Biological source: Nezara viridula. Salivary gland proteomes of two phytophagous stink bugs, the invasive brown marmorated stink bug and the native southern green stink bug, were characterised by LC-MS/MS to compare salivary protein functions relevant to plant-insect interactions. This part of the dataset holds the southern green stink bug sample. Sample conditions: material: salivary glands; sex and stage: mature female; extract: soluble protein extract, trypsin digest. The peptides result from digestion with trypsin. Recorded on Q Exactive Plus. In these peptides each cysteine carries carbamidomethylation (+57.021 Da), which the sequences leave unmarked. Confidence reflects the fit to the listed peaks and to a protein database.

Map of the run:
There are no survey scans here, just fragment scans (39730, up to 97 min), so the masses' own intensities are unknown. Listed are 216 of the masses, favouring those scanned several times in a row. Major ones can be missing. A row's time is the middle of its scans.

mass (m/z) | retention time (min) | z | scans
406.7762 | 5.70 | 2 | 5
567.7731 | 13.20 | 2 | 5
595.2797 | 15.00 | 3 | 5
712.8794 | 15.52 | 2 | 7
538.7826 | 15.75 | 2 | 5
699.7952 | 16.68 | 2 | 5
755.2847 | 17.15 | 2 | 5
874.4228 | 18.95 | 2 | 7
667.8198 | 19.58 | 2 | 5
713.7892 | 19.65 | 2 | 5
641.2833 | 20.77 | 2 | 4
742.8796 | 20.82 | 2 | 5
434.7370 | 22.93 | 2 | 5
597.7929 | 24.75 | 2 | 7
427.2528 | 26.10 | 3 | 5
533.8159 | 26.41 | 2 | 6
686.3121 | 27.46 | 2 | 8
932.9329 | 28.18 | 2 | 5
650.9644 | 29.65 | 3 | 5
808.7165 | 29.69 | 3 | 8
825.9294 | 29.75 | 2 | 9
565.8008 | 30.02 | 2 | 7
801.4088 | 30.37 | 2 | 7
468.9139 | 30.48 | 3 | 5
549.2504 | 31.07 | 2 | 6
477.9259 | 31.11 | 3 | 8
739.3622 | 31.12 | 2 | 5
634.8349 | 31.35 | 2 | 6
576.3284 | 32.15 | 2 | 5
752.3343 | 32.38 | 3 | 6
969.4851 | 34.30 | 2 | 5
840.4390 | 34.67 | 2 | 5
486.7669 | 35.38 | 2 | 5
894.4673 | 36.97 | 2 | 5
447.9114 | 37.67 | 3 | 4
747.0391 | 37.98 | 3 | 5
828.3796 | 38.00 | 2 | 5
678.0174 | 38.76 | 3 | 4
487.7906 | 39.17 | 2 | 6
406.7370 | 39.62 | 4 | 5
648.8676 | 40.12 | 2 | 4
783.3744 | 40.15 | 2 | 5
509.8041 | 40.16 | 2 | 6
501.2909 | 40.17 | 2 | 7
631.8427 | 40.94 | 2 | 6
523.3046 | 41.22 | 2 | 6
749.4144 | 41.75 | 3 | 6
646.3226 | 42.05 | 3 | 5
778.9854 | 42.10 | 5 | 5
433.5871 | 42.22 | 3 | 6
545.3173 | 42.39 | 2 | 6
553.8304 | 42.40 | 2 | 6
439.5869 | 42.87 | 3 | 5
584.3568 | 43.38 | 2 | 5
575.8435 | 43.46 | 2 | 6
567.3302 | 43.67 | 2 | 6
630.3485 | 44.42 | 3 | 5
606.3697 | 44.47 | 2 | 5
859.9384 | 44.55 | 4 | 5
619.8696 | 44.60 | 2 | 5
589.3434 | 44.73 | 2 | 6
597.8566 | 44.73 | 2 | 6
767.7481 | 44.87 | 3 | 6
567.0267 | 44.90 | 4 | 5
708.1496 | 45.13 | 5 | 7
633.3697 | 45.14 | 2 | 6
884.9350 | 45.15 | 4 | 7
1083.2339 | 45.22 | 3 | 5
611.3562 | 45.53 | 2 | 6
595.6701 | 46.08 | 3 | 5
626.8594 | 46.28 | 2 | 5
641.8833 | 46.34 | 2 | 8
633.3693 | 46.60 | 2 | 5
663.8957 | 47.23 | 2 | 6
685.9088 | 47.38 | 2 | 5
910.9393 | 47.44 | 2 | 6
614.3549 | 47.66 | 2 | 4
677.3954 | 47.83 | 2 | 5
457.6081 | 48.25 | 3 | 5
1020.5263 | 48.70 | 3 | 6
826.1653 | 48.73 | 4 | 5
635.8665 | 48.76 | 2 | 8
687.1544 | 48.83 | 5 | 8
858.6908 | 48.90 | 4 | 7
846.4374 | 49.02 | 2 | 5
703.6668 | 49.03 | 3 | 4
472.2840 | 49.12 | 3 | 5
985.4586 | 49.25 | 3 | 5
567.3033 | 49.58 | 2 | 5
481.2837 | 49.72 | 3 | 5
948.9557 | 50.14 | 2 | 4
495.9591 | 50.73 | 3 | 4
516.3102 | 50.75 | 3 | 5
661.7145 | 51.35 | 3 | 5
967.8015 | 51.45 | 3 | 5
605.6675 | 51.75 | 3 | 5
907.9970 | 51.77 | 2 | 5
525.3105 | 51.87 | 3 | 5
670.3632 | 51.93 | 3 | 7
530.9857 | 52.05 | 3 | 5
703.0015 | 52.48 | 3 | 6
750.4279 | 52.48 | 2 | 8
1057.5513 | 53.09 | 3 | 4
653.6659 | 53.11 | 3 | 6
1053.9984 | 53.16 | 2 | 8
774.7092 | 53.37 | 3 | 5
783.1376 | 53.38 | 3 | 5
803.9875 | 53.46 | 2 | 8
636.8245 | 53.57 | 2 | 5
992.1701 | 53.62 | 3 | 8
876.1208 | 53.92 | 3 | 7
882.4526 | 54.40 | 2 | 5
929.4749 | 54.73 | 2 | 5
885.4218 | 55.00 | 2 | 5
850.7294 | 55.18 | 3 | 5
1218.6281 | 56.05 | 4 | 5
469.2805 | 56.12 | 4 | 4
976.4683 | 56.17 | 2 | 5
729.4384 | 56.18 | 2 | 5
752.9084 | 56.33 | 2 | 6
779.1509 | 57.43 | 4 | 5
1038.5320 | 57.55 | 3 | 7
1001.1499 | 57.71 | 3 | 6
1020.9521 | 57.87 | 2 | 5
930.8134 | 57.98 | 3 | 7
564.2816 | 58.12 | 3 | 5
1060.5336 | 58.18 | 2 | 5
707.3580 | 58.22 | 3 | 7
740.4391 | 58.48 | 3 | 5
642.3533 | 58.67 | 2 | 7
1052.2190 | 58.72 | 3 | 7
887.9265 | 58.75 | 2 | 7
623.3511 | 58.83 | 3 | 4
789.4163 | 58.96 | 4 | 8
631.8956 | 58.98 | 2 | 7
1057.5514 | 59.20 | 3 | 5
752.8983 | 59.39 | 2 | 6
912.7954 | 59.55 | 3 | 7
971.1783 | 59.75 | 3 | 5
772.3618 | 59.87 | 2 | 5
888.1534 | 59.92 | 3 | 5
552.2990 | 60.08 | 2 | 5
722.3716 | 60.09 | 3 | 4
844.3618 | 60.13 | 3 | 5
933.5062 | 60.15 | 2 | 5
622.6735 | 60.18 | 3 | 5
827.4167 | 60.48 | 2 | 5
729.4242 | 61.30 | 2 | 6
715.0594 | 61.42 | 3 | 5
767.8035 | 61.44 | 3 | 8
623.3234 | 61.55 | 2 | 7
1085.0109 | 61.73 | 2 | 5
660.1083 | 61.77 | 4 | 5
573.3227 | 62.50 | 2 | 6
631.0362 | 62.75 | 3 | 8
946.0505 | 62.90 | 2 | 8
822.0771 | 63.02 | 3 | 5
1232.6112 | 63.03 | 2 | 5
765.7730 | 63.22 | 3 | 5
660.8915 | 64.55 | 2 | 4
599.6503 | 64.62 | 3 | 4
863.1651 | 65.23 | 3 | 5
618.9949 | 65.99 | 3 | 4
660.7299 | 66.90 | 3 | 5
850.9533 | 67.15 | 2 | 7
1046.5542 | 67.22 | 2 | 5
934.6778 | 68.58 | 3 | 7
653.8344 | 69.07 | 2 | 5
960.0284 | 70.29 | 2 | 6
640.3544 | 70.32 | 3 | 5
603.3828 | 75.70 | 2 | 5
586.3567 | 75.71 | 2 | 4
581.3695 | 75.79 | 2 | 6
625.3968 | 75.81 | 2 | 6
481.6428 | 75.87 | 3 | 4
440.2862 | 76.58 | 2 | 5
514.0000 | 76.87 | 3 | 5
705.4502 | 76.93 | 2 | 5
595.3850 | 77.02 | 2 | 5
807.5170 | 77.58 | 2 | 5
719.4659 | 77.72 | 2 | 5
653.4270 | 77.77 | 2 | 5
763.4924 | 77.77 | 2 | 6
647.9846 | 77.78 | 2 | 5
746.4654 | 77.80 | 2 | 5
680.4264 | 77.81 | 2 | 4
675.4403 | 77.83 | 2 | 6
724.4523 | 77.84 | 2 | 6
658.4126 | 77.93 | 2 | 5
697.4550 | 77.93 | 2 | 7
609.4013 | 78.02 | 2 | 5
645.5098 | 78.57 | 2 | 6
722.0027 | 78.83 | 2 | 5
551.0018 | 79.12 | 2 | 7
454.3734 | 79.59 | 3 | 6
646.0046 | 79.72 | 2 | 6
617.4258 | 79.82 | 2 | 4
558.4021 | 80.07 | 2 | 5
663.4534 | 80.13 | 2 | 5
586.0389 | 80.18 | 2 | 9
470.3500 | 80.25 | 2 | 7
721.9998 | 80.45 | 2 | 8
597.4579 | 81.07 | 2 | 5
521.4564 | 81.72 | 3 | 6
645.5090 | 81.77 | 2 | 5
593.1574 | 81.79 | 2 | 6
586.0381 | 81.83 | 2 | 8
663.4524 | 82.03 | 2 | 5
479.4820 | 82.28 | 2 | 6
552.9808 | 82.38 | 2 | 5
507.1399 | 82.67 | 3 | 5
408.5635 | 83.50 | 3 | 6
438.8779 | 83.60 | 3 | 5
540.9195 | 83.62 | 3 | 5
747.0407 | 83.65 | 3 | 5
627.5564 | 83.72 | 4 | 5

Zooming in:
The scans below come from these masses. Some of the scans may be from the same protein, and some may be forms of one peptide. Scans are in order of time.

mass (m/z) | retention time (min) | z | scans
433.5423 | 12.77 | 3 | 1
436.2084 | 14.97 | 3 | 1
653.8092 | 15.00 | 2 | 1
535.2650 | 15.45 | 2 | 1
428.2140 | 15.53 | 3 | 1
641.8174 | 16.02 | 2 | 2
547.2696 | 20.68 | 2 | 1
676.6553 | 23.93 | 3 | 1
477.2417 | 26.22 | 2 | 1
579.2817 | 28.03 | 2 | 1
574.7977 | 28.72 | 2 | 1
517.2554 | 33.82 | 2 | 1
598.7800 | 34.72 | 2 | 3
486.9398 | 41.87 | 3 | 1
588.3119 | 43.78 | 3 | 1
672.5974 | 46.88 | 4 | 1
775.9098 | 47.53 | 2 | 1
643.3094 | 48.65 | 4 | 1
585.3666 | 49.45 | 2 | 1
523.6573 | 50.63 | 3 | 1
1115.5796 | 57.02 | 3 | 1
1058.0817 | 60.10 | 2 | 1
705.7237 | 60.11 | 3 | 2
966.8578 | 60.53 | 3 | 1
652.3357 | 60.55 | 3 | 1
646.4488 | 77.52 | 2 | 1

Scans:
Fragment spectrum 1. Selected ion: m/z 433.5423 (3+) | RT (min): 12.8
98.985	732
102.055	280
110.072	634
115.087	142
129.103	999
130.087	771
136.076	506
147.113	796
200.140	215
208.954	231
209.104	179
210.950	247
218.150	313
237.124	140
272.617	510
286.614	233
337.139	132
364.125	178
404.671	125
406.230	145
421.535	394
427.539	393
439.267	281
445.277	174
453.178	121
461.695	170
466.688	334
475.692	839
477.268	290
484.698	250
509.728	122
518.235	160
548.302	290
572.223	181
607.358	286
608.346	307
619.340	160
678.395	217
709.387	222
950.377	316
Fragment assignments: 147.113 -> y1 +K, 218.150 -> y2 +A, 445.277 -> y4 +NI, 608.346 -> y5 +Y, 709.387 -> y6 +T, 453.178 -> b4, 484.698 -> b8(2+), 129.103 -> y1-H2O, 130.087 -> y1-NH3, 200.140 -> y2-H2O, 364.125 -> b3-H2O, 572.223 -> b5-H2O, 286.614 -> b5-H2O(2+), 337.139 -> b6-H2O(2+), 950.377 -> b8-H2O, 475.692 -> b8-H2O(2+), 102.055 -> a1, 427.539 -> precursor-H2O(3+), 209.104 -> internal HA, 110.072 -> H immonium, 136.076 -> Y immonium
Proposed peptide: EDHAHTYNIAK
Posterior probability: 99%

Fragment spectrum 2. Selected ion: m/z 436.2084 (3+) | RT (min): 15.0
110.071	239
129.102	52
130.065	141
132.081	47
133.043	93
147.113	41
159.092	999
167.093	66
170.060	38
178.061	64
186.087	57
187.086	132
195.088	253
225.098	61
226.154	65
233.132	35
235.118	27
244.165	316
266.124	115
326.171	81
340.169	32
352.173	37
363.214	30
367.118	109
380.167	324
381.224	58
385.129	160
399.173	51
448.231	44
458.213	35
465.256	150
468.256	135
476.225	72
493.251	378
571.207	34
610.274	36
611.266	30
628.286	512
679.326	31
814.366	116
Fragment assignments: 147.113 -> y1 +K, 244.165 -> y2 +P, 381.224 -> y3 +H, 468.256 -> y4 +S, 628.286 -> y5 +C, 814.366 -> y6 +W, 195.088 -> b2 +GH, 266.124 -> b3 +A, 380.167 -> b4 +N, 493.251 -> b5 +I, 679.326 -> b6 +W, 340.169 -> b6(2+), 129.102 -> y1-H2O, 226.154 -> y2-H2O, 363.214 -> y3-H2O, 610.274 -> y5-H2O, 611.266 -> y5-NH3, 399.173 -> y6-NH3(2+), 476.225 -> b5-NH3, 167.093 -> a2, 352.173 -> a4, 465.256 -> a5, 186.087 -> internal AN, 225.098 -> internal SH, 235.118 -> internal HP, 367.118 -> internal CSH-H2O, 385.129 -> internal CSH, 571.207 -> internal WCSH, 110.071 -> H immonium, 133.043 -> C(cam) immonium, 159.092 -> W immonium
Proposed peptide: GHANIWCSHPK
Posterior probability: 99%

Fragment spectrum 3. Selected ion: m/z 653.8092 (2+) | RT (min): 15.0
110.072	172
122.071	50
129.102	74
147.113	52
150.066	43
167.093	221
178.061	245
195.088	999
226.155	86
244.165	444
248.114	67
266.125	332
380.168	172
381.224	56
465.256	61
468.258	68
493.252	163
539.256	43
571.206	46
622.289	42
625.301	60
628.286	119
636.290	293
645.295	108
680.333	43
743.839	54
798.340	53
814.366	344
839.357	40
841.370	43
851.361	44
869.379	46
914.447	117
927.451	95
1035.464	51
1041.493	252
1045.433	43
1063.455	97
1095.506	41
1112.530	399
Same neutral mass as scan 2, in a different charge state and at about the same time. Recurring here: scan 2's b4, b5, y1, y2, y3, y4, y5 and y6.
Fragment assignments: 147.113 -> y1 +K, 244.165 -> y2 +P, 381.224 -> y3 +H, 468.258 -> y4 +S, 628.286 -> y5 +C, 814.366 -> y6 +W, 927.451 -> y7 +I, 1041.493 -> y8 +N, 1112.530 -> y9 +A, 625.301 -> y10(2+) +H, 195.088 -> b2 +GH, 266.125 -> b3 +A, 380.168 -> b4 +N, 493.252 -> b5 +I, 839.357 -> b7 +WC, 1063.455 -> b9 +SH, 129.102 -> y1-H2O, 226.155 -> y2-H2O, 1095.506 -> y9-NH3, 248.114 -> b3-H2O, 1045.433 -> b9-H2O, 167.093 -> a2, 465.256 -> a5, 1035.464 -> a9, 645.295 -> precursor-NH3(2+), 571.206 -> internal WCSH, 110.072 -> H immonium
Proposed peptide: GHANIWCSHPK
Posterior probability: 99%

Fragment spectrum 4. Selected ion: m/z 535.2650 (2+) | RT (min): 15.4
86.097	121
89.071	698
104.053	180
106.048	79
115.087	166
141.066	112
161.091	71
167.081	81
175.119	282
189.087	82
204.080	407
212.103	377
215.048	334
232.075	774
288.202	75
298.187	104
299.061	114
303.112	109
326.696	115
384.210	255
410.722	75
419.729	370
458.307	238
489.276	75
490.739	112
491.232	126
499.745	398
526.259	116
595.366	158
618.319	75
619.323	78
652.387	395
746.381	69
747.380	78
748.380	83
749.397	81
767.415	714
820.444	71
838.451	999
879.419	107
Fragment assignments: 175.119 -> y1 +R, 288.202 -> y2 +I, 458.307 -> y4 +GL, 595.366 -> y5 +H, 298.187 -> y5(2+), 652.387 -> y6 +G, 326.696 -> y6(2+), 767.415 -> y7 +N[Deamidated], 384.210 -> y7(2+), 838.451 -> y8 +A, 419.729 -> y8(2+), 499.745 -> y9(2+) +C, 232.075 -> b2 +AC, 303.112 -> b3 +A, 491.232 -> y9-NH3(2+), 204.080 -> a2, 526.259 -> precursor-H2O(2+), 86.097 -> L/I immonium
Proposed peptide: ACAN[Deamidated]GHGLIR
Posterior probability: 99%

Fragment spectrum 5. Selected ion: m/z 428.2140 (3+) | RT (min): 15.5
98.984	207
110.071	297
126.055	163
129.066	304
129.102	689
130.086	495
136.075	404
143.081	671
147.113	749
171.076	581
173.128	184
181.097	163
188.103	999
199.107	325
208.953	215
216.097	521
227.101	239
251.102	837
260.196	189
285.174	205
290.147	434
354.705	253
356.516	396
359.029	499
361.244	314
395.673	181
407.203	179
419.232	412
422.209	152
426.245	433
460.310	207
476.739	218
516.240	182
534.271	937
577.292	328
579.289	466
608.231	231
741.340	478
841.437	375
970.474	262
Fragment assignments: 147.113 -> y1 +K, 260.196 -> y2 +I, 361.244 -> y3 +T, 460.310 -> y4 +V, 841.437 -> y7 +DEH, 970.474 -> y8 +E, 534.271 -> y9(2+) +P, 356.516 -> y9(3+), 216.097 -> b2 +NT, 129.102 -> y1-H2O, 130.086 -> y1-NH3, 354.705 -> y6-H2O(2+), 476.739 -> y8-H2O(2+), 188.103 -> a2, 422.209 -> precursor-H2O(3+), 608.231 -> internal PEDEH, 110.071 -> H immonium
Proposed peptide: NTPEDEHVTIK
Posterior probability: 99%

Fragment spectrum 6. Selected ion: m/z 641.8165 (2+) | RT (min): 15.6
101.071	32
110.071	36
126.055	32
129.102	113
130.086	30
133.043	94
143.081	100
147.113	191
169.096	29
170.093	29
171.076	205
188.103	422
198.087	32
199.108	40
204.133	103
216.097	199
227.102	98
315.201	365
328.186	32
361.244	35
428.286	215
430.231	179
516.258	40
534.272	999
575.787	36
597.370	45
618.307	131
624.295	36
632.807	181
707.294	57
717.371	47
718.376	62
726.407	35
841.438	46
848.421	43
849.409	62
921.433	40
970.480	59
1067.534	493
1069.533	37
The same neutral mass as scan 5, in a different charge state and at about the same time. Shared peaks include that scan's b2, y1, y3, y7, y8 and y9(2+).
Fragment assignments: 147.113 -> y1 +K, 361.244 -> y3 +TI, 597.370 -> y5 +HV, 726.407 -> y6 +E, 841.438 -> y7 +D, 970.480 -> y8 +E, 1067.534 -> y9 +P, 534.272 -> y9(2+), 216.097 -> b2 +NT, 129.102 -> y1-H2O, 130.086 -> y1-NH3, 575.787 -> y10-H2O(2+), 198.087 -> b2-H2O, 188.103 -> a2, 632.807 -> precursor-H2O(2+), 199.108 -> internal TP, 227.102 -> internal PE, 707.294 -> internal PEDEHV, 110.071 -> H immonium
Proposed peptide: NTPEDEHVTIK
Posterior probability: 99%

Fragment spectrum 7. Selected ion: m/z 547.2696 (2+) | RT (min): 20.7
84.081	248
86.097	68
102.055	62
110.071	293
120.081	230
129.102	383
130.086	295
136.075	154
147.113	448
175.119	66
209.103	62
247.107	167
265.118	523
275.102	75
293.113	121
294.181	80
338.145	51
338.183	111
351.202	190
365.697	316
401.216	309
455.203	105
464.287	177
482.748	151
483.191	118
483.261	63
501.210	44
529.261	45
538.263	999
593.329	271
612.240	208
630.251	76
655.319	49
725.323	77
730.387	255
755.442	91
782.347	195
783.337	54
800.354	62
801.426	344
Fragment assignments: 147.113 -> y1 +K, 294.181 -> y2 +F, 351.202 -> y3 +G, 464.287 -> y4 +I, 593.329 -> y5 +E, 730.387 -> y6 +H, 365.697 -> y6(2+), 801.426 -> y7 +A, 401.216 -> y7(2+), 482.748 -> y8(2+) +Y, 293.113 -> b2 +EY, 501.210 -> b4 +AH, 630.251 -> b5 +E, 800.354 -> b7 +IG, 129.102 -> y1-H2O, 130.086 -> y1-NH3, 275.102 -> b2-H2O, 612.240 -> b5-H2O, 725.323 -> b6-H2O, 782.347 -> b7-H2O, 102.055 -> a1, 265.118 -> a2, 538.263 -> precursor-H2O(2+), 209.103 -> internal AH, 338.145 -> internal AHE, 84.081 -> K-NH3 immonium, 86.097 -> L/I immonium, 110.071 -> H immonium, 120.081 -> F immonium, 136.075 -> Y immonium
Proposed peptide: EYAHEIGFK
Posterior probability: 99%

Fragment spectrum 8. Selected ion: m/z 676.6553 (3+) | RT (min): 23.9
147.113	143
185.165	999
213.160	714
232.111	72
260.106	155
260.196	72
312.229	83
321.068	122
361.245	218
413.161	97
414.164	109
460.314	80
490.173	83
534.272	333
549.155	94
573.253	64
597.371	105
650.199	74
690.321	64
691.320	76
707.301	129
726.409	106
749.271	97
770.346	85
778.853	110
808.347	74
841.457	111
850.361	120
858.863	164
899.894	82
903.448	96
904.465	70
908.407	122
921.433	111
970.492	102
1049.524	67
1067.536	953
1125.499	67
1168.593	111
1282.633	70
Compared with scan 5, the neutral mass is about 745.32 Da heavier. Shared peaks include that scan's y1, y2, y3, y4, y8 and y9(2+).
Fragment assignments: 147.113 -> y1 +K, 260.196 -> y2 +I, 361.245 -> y3 +T, 460.314 -> y4 +V, 597.371 -> y5 +H, 726.409 -> y6 +E, 970.492 -> y8 +ED, 1067.536 -> y9 +P, 534.272 -> y9(2+), 1168.593 -> y10 +T, 1282.633 -> y11 +N, 778.853 -> y13(2+) +CN, 858.863 -> y14(2+) +C, 908.407 -> y15(2+) +V, 213.160 -> b2 +LV, 312.229 -> b3 +V, 1049.524 -> y9-H2O, 690.321 -> y12-NH3(2+), 770.346 -> y13-NH3(2+), 850.361 -> y14-NH3(2+), 899.894 -> y15-NH3(2+), 185.165 -> a2, 232.111 -> internal VC-CO, 260.106 -> internal VC, 321.068 -> internal CC, 490.173 -> internal CNNT, 549.155 -> internal CCNN, 707.301 -> internal PEDEHV
Proposed peptide: LVVCCNNTPEDEHVTIK
Posterior probability: 99%

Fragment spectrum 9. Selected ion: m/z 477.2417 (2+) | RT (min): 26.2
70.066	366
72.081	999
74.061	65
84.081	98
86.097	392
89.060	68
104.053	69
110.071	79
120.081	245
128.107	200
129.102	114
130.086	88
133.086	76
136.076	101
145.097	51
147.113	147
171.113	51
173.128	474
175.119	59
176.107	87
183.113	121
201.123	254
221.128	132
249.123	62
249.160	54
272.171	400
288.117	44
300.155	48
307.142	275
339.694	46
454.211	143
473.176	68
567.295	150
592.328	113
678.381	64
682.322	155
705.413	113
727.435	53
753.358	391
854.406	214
Fragment assignments: 147.113 -> y1 +K, 307.142 -> y2 +C, 454.211 -> y3 +F, 567.295 -> y4 +L, 682.322 -> y5 +D, 753.358 -> y6 +A, 854.406 -> y7 +T, 201.123 -> b2 +VT, 129.102 -> y1-H2O, 130.086 -> y1-NH3, 183.113 -> b2-H2O, 173.128 -> a2, 288.117 -> internal TAD, 300.155 -> internal ADL, 72.081 -> V immonium, 74.061 -> T immonium, 84.081 -> K-NH3 immonium, 86.097 -> L/I immonium, 120.081 -> F immonium
Proposed peptide: VTADLFCK
Posterior probability: 99%

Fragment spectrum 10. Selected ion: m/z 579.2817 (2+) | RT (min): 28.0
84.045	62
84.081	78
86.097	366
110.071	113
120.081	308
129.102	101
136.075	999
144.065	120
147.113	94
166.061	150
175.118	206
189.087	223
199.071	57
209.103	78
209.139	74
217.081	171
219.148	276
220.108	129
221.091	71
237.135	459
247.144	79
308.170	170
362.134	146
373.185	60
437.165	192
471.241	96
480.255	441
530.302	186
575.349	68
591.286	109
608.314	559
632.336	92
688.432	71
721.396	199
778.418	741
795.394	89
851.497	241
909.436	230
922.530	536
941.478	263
Fragment assignments: 175.118 -> y1 +R, 480.255 -> y4 +GTF, 608.314 -> y5 +Q, 721.396 -> y6 +I, 778.418 -> y7 +G, 941.478 -> y8 +Y, 471.241 -> y8(2+), 217.081 -> b2 +DT, 437.165 -> b4 +YG, 591.286 -> y5-NH3, 199.071 -> b2-H2O, 362.134 -> b3-H2O, 189.087 -> a2, 221.091 -> internal YG, 84.045 -> Q-NH3 immonium, 86.097 -> L/I immonium, 120.081 -> F immonium, 136.075 -> Y immonium
Proposed peptide: DTYGIQGTFR
Posterior probability: 99%

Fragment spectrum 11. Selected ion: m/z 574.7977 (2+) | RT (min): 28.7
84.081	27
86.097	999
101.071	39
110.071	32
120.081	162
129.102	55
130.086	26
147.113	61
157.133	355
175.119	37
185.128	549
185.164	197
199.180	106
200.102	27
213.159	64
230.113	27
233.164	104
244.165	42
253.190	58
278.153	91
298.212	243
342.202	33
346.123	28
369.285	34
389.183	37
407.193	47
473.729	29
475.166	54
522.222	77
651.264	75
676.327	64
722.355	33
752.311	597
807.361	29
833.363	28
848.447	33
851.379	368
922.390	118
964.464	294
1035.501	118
Fragment assignments: 147.113 -> y1 +K, 278.153 -> y2 +M, 407.193 -> y3 +E, 522.222 -> y4 +D, 651.264 -> y5 +E, 752.311 -> y6 +T, 851.379 -> y7 +V, 964.464 -> y8 +L, 1035.501 -> y9 +A, 185.128 -> b2 +LA, 298.212 -> b3 +L, 129.102 -> y1-H2O, 130.086 -> y1-NH3, 389.183 -> y3-H2O, 833.363 -> y7-H2O, 473.729 -> y8-H2O(2+), 157.133 -> a2, 185.164 -> internal LV-CO, 213.159 -> internal LV, 346.123 -> internal TED, 475.166 -> internal TEDE, 84.081 -> K-NH3 immonium, 86.097 -> L/I immonium
Proposed peptide: LALVTEDEMK
Posterior probability: 99%

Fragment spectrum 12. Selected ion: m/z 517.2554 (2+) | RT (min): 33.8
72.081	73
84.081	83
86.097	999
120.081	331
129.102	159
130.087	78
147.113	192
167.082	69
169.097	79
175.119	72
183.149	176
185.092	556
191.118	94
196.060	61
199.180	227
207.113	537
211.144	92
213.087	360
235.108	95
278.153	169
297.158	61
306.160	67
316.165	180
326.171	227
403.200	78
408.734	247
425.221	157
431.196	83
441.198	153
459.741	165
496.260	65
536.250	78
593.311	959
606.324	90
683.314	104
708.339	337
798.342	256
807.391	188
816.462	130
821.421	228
Fragment assignments: 147.113 -> y1 +K, 278.153 -> y2 +M, 425.221 -> y3 +F, 496.260 -> y4 +A, 593.311 -> y5 +P, 297.158 -> y5(2+), 708.339 -> y6 +D, 821.421 -> y7 +L, 459.741 -> y8(2+) +P, 213.087 -> b2 +DP, 326.171 -> b3 +L, 441.198 -> b4 +D, 129.102 -> y1-H2O, 130.087 -> y1-NH3, 185.092 -> a2, 169.097 -> internal PA, 183.149 -> internal PL-CO, 211.144 -> internal PL, 316.165 -> internal PAF, 84.081 -> K-NH3 immonium, 86.097 -> L/I immonium, 120.081 -> F immonium
Proposed peptide: DPLDPAFMK
Posterior probability: 99%

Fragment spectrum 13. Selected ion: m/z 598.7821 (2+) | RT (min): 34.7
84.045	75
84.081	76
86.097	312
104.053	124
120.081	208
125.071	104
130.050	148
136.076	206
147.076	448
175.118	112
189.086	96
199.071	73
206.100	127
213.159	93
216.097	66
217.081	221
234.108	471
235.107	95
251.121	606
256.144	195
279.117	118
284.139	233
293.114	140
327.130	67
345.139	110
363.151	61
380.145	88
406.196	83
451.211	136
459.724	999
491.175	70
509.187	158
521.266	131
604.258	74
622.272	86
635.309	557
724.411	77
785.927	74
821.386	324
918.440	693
Fragment assignments: 175.118 -> y1 +R, 521.266 -> y5, 635.309 -> y6 +N, 821.386 -> y7 +W, 918.440 -> y8 +P, 459.724 -> y8(2+), 279.117 -> b2 +MF, 451.211 -> y8-NH3(2+), 251.121 -> a2, 189.086 -> internal ST, 256.144 -> internal PW-CO, 284.139 -> internal PW, 104.053 -> M immonium, 120.081 -> F immonium
Proposed peptide: MFPWNSSTAR
Posterior probability: 98%

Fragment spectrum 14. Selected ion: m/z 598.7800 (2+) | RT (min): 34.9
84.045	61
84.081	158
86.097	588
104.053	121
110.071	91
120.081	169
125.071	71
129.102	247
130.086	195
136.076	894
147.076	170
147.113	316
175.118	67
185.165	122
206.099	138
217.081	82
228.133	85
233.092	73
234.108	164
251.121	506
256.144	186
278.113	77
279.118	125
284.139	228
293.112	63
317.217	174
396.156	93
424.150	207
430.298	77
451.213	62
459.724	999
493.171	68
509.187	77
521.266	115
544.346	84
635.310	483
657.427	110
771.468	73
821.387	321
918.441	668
The same precursor as scan 13 and at about the same time. Shared peaks include scan 13's b2, y1, y5, y6, y7, y8 and y8(2+).
Fragment assignments: 175.118 -> y1 +R, 521.266 -> y5, 635.310 -> y6 +N, 821.387 -> y7 +W, 918.441 -> y8 +P, 459.724 -> y8(2+), 279.118 -> b2 +MF, 451.213 -> y8-NH3(2+), 251.121 -> a2, 256.144 -> internal PW-CO, 284.139 -> internal PW, 104.053 -> M immonium, 120.081 -> F immonium
Proposed peptide: MFPWNSSTAR
Posterior probability: 99%

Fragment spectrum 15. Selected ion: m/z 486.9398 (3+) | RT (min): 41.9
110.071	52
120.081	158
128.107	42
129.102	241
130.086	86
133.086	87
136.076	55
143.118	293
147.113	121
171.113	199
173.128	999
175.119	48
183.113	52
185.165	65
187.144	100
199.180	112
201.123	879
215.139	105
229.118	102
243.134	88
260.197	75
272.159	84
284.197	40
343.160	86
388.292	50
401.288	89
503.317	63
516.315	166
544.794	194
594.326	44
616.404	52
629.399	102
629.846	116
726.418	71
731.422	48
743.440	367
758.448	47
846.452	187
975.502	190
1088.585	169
Fragment assignments: 147.113 -> y1 +K, 260.197 -> y2 +L, 388.292 -> y3 +K, 503.317 -> y4 +D, 616.404 -> y5 +I, 731.422 -> y6 +D, 846.452 -> y7 +D, 975.502 -> y8 +E, 1088.585 -> y9 +L, 544.794 -> y9(2+), 594.326 -> y10(2+) +V, 629.846 -> y11(2+) +A, 201.123 -> b2 +SL, 272.159 -> b3 +A, 129.102 -> y1-H2O, 130.086 -> y1-NH3, 183.113 -> b2-H2O, 173.128 -> a2, 143.118 -> internal AV-CO, 171.113 -> internal AV, 215.139 -> internal LE-CO, 229.118 -> internal DI, 243.134 -> internal LE, 284.197 -> internal LAV
Proposed peptide: SLAVLEDDIDKLK
Posterior probability: 99%

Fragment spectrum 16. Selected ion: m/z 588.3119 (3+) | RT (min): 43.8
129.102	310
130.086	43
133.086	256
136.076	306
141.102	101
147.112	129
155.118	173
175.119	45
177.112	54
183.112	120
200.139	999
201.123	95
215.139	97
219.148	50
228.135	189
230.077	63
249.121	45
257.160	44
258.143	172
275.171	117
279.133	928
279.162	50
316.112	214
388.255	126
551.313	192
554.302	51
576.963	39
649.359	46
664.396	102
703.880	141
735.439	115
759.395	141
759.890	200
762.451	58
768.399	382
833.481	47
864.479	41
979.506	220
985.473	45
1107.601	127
Fragment assignments: 147.112 -> y1 +K, 275.171 -> y2 +Q, 388.255 -> y3 +L, 551.313 -> y4 +Y, 664.396 -> y5 +L, 735.439 -> y6 +A, 864.479 -> y7 +E, 979.506 -> y8 +D, 1107.601 -> y9 +K, 554.302 -> y9(2+), 703.880 -> y12(2+) +DAL, 768.399 -> y13(2+) +E, 228.135 -> b2 +NI, 129.102 -> y1-H2O, 130.086 -> y1-NH3, 257.160 -> y2-H2O, 258.143 -> y2-NH3, 759.395 -> y13-H2O(2+), 759.890 -> y13-NH3(2+), 200.139 -> a2, 316.112 -> internal EDA, 136.076 -> Y immonium
Proposed peptide: NIEDALKDEALYLQK
Posterior probability: 99%

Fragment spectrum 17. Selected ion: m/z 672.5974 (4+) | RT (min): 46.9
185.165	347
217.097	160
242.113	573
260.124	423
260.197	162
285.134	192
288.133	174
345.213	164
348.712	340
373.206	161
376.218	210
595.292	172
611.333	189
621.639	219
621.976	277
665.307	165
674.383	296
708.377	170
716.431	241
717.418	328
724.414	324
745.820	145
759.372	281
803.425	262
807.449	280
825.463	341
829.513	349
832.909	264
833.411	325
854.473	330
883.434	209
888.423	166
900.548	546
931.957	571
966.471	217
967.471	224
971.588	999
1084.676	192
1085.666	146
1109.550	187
Fragment assignments: 260.197 -> y2 +IK, 717.418 -> y6, 854.473 -> y7 +H, 759.372 -> y12(2+), 832.909 -> y13(2+) +F, 883.434 -> y14(2+) +T, 931.957 -> y15(2+) +P, 621.639 -> y15(3+), 611.333 -> b5, 724.414 -> b6 +L, 825.463 -> b7 +T, 807.449 -> b7-H2O, 185.165 -> a2, 621.976 -> y15(3+)+i, 833.411 -> y13(2+)+i
Proposed peptide: VLFHNLTPTFNECFLHSQEIIK
Posterior probability: 90%
Probable co-eluting peptide: TSAIAALNILSAAK, charge 2, m/z 672.40; its peaks: 260.124 -> b3, 373.206 -> b4, 376.218 -> y4, 716.431 -> y7, 829.513 -> y8, 900.548 -> y9, 971.588 -> y10, 1084.676 -> y11

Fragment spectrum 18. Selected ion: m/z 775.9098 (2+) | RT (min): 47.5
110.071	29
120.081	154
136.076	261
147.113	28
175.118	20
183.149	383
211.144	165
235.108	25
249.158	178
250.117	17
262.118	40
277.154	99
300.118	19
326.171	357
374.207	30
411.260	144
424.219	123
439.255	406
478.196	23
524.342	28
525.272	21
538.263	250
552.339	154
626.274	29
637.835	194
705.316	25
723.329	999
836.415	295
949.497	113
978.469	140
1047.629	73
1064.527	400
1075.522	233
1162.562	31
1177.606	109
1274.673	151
Fragment assignments: 147.113 -> y1 +K, 424.219 -> y4 +YGG, 626.274 -> y6 +SD, 723.329 -> y7 +P, 836.415 -> y8 +I, 949.497 -> y9 +I, 1064.527 -> y10 +D, 1177.606 -> y11 +I, 1274.673 -> y12 +P, 637.835 -> y12(2+), 277.154 -> b2 +YL, 374.207 -> b3 +P, 705.316 -> y7-H2O, 249.158 -> a2, 183.149 -> internal LP-CO, 211.144 -> internal LP, 300.118 -> internal PSD, 326.171 -> internal PID, 411.260 -> internal IIPS, 439.255 -> internal LPID, 552.339 -> internal PIDII, 136.076 -> Y immonium
Proposed peptide: YLPIDIIPSDYGGK
Posterior probability: 99%

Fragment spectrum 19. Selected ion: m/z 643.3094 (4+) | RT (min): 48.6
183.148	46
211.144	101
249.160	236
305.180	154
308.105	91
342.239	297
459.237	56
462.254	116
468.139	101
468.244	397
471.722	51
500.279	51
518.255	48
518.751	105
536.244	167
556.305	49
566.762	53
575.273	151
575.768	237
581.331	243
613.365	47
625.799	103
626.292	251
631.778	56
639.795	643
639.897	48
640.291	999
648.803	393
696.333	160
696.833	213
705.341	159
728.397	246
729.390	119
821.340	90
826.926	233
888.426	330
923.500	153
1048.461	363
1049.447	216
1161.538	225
Fragment assignments: 305.180 -> y3 +GTK, 468.244 -> y4 +Y, 581.331 -> y5 +I, 728.397 -> y6 +F, 888.426 -> y7 +C, 1048.461 -> y8 +C, 1161.538 -> y9 +L, 648.803 -> b11(2+), 705.341 -> b12(2+) +I, 459.237 -> b4-NH3, 518.255 -> b9-H2O(2+), 518.751 -> b9-NH3(2+), 575.273 -> b10-H2O(2+), 575.768 -> b10-NH3(2+), 639.795 -> b11-H2O(2+), 640.291 -> b11-NH3(2+), 696.333 -> b12-H2O(2+), 696.833 -> b12-NH3(2+), 183.148 -> internal LP-CO, 211.144 -> internal LP, 308.105 -> internal CF, 468.139 -> internal CCF
Proposed peptide: QPHLPHDIDNEILCCFIYGTK
Posterior probability: 90%

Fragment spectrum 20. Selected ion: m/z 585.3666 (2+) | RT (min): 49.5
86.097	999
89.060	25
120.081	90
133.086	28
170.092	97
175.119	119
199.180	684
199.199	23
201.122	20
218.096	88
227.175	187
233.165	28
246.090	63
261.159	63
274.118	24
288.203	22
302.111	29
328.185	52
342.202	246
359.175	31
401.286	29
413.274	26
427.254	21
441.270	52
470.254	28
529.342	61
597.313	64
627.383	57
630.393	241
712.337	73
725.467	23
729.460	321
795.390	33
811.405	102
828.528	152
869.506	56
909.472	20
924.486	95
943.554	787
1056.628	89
Fragment assignments: 175.119 -> y1 +R, 288.203 -> y2 +L, 401.286 -> y3 +L, 529.342 -> y4 +Q, 630.393 -> y5 +T, 729.460 -> y6 +V, 828.528 -> y7 +V, 943.554 -> y8 +D, 227.175 -> b2 +II, 342.202 -> b3 +D, 441.270 -> b4 +V, 199.180 -> a2, 413.274 -> a4, 201.122 -> internal VT, 328.185 -> internal IDV, 427.254 -> internal IDVV, 86.097 -> L/I immonium
Proposed peptide: IIDVVTQLLR
Posterior probability: 99%

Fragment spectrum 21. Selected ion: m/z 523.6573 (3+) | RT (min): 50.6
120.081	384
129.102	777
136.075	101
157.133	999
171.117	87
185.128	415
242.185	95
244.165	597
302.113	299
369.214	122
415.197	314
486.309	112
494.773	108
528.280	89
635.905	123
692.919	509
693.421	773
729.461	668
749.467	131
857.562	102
Fragment assignments: 244.165 -> y2 +PK, 729.461 -> y6, 857.562 -> y7 +K, 692.919 -> y11(2+), 749.467 -> y12(2+) +L, 185.128 -> b2 +AL, 129.102 -> y1-H2O, 157.133 -> a2, 242.185 -> internal LK, 302.113 -> internal DW, 415.197 -> internal LDW, 486.309 -> internal LKPF, 528.280 -> internal LDWL, 120.081 -> F immonium, 693.421 -> y11(2+)+i
Proposed peptide: ALDWLLKPFLKPK
Posterior probability: 90%

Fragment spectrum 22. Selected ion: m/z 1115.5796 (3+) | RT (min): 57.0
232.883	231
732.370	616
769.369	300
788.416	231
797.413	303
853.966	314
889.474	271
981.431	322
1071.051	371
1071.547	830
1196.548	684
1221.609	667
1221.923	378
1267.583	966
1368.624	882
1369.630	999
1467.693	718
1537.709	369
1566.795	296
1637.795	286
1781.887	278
Fragment assignments: 1196.548 -> y11, 1267.583 -> y12 +A, 1368.624 -> y13 +T, 1467.693 -> y14 +V, 1566.795 -> y15 +V, 1637.795 -> y16 +A, 797.413 -> b14(2+), 853.966 -> b15(2+) +L, 889.474 -> b16(2+) +A, 732.370 -> b13-NH3(2+), 788.416 -> b14-H2O(2+), 1369.630 -> y13+i
Proposed peptide: QIVHQYISNPNSVILAVVTANTDMATSESLK selected as M+1
Posterior probability: 60%
Other candidates: another sequence or form [40%]

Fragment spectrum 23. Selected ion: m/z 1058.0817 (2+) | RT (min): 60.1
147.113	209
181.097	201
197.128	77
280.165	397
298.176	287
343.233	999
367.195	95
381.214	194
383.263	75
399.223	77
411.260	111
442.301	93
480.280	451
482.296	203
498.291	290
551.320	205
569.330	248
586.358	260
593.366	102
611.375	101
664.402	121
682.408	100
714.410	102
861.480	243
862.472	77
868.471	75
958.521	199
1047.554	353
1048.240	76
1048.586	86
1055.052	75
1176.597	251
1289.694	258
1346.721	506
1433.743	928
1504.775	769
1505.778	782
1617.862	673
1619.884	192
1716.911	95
Fragment assignments: 147.113 -> y1 +K, 343.233 -> y3 +PV, 442.301 -> y4 +V, 586.358 -> y6 +GS, 714.410 -> y7 +Q, 861.480 -> y8 +F, 1047.554 -> y9 +W, 1176.597 -> y10 +E, 1289.694 -> y11 +L, 1346.721 -> y12 +G, 1433.743 -> y13 +S, 1504.775 -> y14 +A, 1617.862 -> y15 +L, 1716.911 -> y16 +V, 298.176 -> b3 +LSP, 399.223 -> b4 +T, 498.291 -> b5 +V, 611.375 -> b6 +L, 682.408 -> b7 +A, 569.330 -> y6-NH3, 280.165 -> b3-H2O, 381.214 -> b4-H2O, 480.280 -> b5-H2O, 593.366 -> b6-H2O, 664.402 -> b7-H2O, 197.128 -> internal VP, 411.260 -> internal PTVL, 482.296 -> internal PTVLA, 1505.778 -> y14+i
Proposed peptide: LSPTVLASGLEWFQGSVPVK
Posterior probability: 99%

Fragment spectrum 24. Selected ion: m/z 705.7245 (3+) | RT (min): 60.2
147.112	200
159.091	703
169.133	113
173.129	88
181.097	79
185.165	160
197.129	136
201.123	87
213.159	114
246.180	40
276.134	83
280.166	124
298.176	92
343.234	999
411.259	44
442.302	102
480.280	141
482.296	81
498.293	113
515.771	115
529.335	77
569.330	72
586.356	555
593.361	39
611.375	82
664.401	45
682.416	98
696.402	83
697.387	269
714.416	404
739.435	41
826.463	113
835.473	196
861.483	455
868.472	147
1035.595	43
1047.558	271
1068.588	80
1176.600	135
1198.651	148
Same neutral mass as scan 23, at another charge and at about the same time. Shared peaks include scan 23's y1, y3, y4, y6, y7, y8, y9 and y10.
Fragment assignments: 147.112 -> y1 +K, 246.180 -> y2 +V, 343.234 -> y3 +P, 442.302 -> y4 +V, 529.335 -> y5 +S, 586.356 -> y6 +G, 714.416 -> y7 +Q, 861.483 -> y8 +F, 1047.558 -> y9 +W, 1176.600 -> y10 +E, 201.123 -> b2 +LS, 298.176 -> b3 +P, 498.293 -> b5 +TV, 611.375 -> b6 +L, 682.416 -> b7 +A, 826.463 -> b9 +SG, 1068.588 -> b11 +LE, 569.330 -> y6-NH3, 696.402 -> y7-H2O, 697.387 -> y7-NH3, 515.771 -> y9-NH3(2+), 280.166 -> b3-H2O, 480.280 -> b5-H2O, 593.361 -> b6-H2O, 664.401 -> b7-H2O, 173.129 -> a2, 169.133 -> internal VP-CO, 185.165 -> internal VL-CO, 197.129 -> internal VP, 213.159 -> internal VL, 276.134 -> internal FQ, 411.259 -> internal PTVL, 482.296 -> internal PTVLA, 159.091 -> W immonium
Proposed peptide: LSPTVLASGLEWFQGSVPVK
Posterior probability: 99%

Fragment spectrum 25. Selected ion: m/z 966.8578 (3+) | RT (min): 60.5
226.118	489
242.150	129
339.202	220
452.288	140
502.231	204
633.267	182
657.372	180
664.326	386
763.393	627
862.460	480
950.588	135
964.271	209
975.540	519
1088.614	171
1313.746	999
Fragment assignments: 664.326 -> y7, 763.393 -> y8 +V, 862.460 -> y9 +V, 975.540 -> y10 +I, 1088.614 -> y11 +I, 1313.746 -> y13 +PQ, 657.372 -> y13(2+), 242.150 -> b2 +LQ, 226.118 -> internal PQ, 339.202 -> internal QLP, 452.288 -> internal IQLP
Proposed peptide: LQDVFNTVGADAIQLPQIIVVGTQSSGK
Posterior probability: 90%

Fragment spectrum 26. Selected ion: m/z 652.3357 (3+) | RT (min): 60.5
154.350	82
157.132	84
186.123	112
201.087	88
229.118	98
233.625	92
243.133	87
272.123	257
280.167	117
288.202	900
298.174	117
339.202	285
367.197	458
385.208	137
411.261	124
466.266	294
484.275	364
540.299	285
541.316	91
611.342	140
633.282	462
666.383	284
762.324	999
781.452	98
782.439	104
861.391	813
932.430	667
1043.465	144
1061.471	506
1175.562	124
Fragment assignments: 288.202 -> y2 +LR, 633.282 -> y5 +DDD, 762.324 -> y6 +E, 861.391 -> y7 +V, 932.430 -> y8 +A, 1061.471 -> y9 +E, 201.087 -> b2 +EA, 272.123 -> b3 +A, 385.208 -> b4 +L, 484.275 -> b5 +V, 1043.465 -> y9-H2O, 367.197 -> b4-H2O, 466.266 -> b5-H2O, 229.118 -> internal VE, 243.133 -> internal LE, 280.167 -> internal PSL-H2O, 298.174 -> internal PSL, 411.261 -> internal PSLL, 540.299 -> internal PSLLE, 611.342 -> internal PSLLEA
Proposed peptide: EAALVPSLLEAVEDDDLR
Posterior probability: 99%

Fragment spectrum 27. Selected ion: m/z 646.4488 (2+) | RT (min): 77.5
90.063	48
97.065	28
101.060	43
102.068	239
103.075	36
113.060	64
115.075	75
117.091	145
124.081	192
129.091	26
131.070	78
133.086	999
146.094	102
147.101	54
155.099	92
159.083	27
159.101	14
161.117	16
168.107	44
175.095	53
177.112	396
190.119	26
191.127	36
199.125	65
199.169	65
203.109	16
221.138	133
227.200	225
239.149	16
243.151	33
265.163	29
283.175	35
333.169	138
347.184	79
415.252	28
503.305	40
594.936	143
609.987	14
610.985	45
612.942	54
Fragment assignments: -
Proposed peptide: no peptide assigned

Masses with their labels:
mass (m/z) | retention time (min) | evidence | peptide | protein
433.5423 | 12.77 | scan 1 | EDHAHTYNIAK | Aromatic amino acid beta-eliminating lyase/threonine aldolase domain-containing protein (A0A9P0EC93)
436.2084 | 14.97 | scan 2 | GHANIWCSHPK | Small ribosomal subunit protein uS14 (A0A9P0H981)
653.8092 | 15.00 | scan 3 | GHANIWCSHPK | Small ribosomal subunit protein uS14 (A0A9P0H981)
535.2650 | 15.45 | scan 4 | ACAN[Deamidated]GHGLIR | Small ribosomal subunit protein uS14 (A0A9P0H981)
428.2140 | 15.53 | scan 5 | NTPEDEHVTIK | Aromatic amino acid beta-eliminating lyase/threonine aldolase domain-containing protein (A0A9P0EC93)
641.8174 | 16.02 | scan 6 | NTPEDEHVTIK | Aromatic amino acid beta-eliminating lyase/threonine aldolase domain-containing protein (A0A9P0EC93)
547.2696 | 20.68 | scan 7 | EYAHEIGFK | Small ribosomal subunit protein uS14 (A0A9P0H981)
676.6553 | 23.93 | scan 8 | LVVCCNNTPEDEHVTIK | Aromatic amino acid beta-eliminating lyase/threonine aldolase domain-containing protein (A0A9P0EC93)
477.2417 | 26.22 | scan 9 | VTADLFCK | Aromatic amino acid beta-eliminating lyase/threonine aldolase domain-containing protein (A0A9P0EC93)
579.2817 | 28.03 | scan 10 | DTYGIQGTFR | CRAL-TRIO domain-containing protein (A0A9P0HCI1)
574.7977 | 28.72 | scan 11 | LALVTEDEMK | Aromatic amino acid beta-eliminating lyase/threonine aldolase domain-containing protein (A0A9P0EC93)
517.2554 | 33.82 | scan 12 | DPLDPAFMK | CRAL-TRIO domain-containing protein (A0A9P0HCI1)
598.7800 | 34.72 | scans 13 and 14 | MFPWNSSTAR | Aromatic amino acid beta-eliminating lyase/threonine aldolase domain-containing protein (A0A9P0EC93)
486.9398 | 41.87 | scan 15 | SLAVLEDDIDKLK | CRAL-TRIO domain-containing protein (A0A9P0HCI1)
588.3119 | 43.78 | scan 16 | NIEDALKDEALYLQK | dynamin GTPase (A0A9P0EBG7)
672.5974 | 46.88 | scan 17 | VLFHNLTPTFNECFLHSQEIIK | CRAL-TRIO domain-containing protein (A0A9P0HCI1)
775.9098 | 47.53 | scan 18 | YLPIDIIPSDYGGK | CRAL-TRIO domain-containing protein (A0A9P0HCI1)
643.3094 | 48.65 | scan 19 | QPHLPHDIDNEILCCFIYGTK | CRAL-TRIO domain-containing protein (A0A9P0HCI1)
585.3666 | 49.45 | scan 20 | IIDVVTQLLR | dynamin GTPase (A0A9P0EBG7)
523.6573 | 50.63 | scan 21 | ALDWLLKPFLKPK | CRAL-TRIO domain-containing protein (A0A9P0HCI1)
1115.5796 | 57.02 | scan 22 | QIVHQYISNPNSVILAVVTANTDMATSESLK selected as M+1 (uncertain) | dynamin GTPase (A0A9P0EBG7), if the peptide is right
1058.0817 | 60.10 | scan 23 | LSPTVLASGLEWFQGSVPVK | CRAL-TRIO domain-containing protein (A0A9P0HCI1)
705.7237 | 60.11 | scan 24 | LSPTVLASGLEWFQGSVPVK | CRAL-TRIO domain-containing protein (A0A9P0HCI1)
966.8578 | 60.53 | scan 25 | LQDVFNTVGADAIQLPQIIVVGTQSSGK | dynamin GTPase (A0A9P0EBG7)
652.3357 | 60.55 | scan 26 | EAALVPSLLEAVEDDDLR | dynamin GTPase (A0A9P0EBG7)
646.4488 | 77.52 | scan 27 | unknown | -

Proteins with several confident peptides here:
- Scans 1, 5, 6, 8, 9, 11, 13 and 14: 6 peptides of Aromatic amino acid beta-eliminating lyase/threonine aldolase domain-containing protein (NEZAVI_LOCUS5168, A0A9P0EC93). These scans cover residues 297-307, 338-345, 347-356 and 365-391 of its 407 residues.
- Scans 2, 3, 4 and 7: 3 peptides of Small ribosomal subunit protein uS14 (NEZAVI_LOCUS7511, A0A9P0H981). These scans cover residues 2-12, 23-32 and 45-53 of its 139 residues.
- Scans 10, 12, 15, 17, 18, 19, 21, 23 and 24: 8 peptides of CRAL-TRIO domain-containing protein (NEZAVI_LOCUS9158, A0A9P0HCI1). These scans cover residues 6-18, 24-44, 73-81, 101-122, 157-176, 192-204, 222-235 and 277-286 of its 291 residues.
- Scans 16, 20, 25 and 26: 4 peptides of dynamin GTPase (NEZAVI_LOCUS4118, A0A9P0EBG7). These scans cover residues 11-38, 258-272, 465-474 and 505-522 of its 711 residues. Scan 22 may belong here too.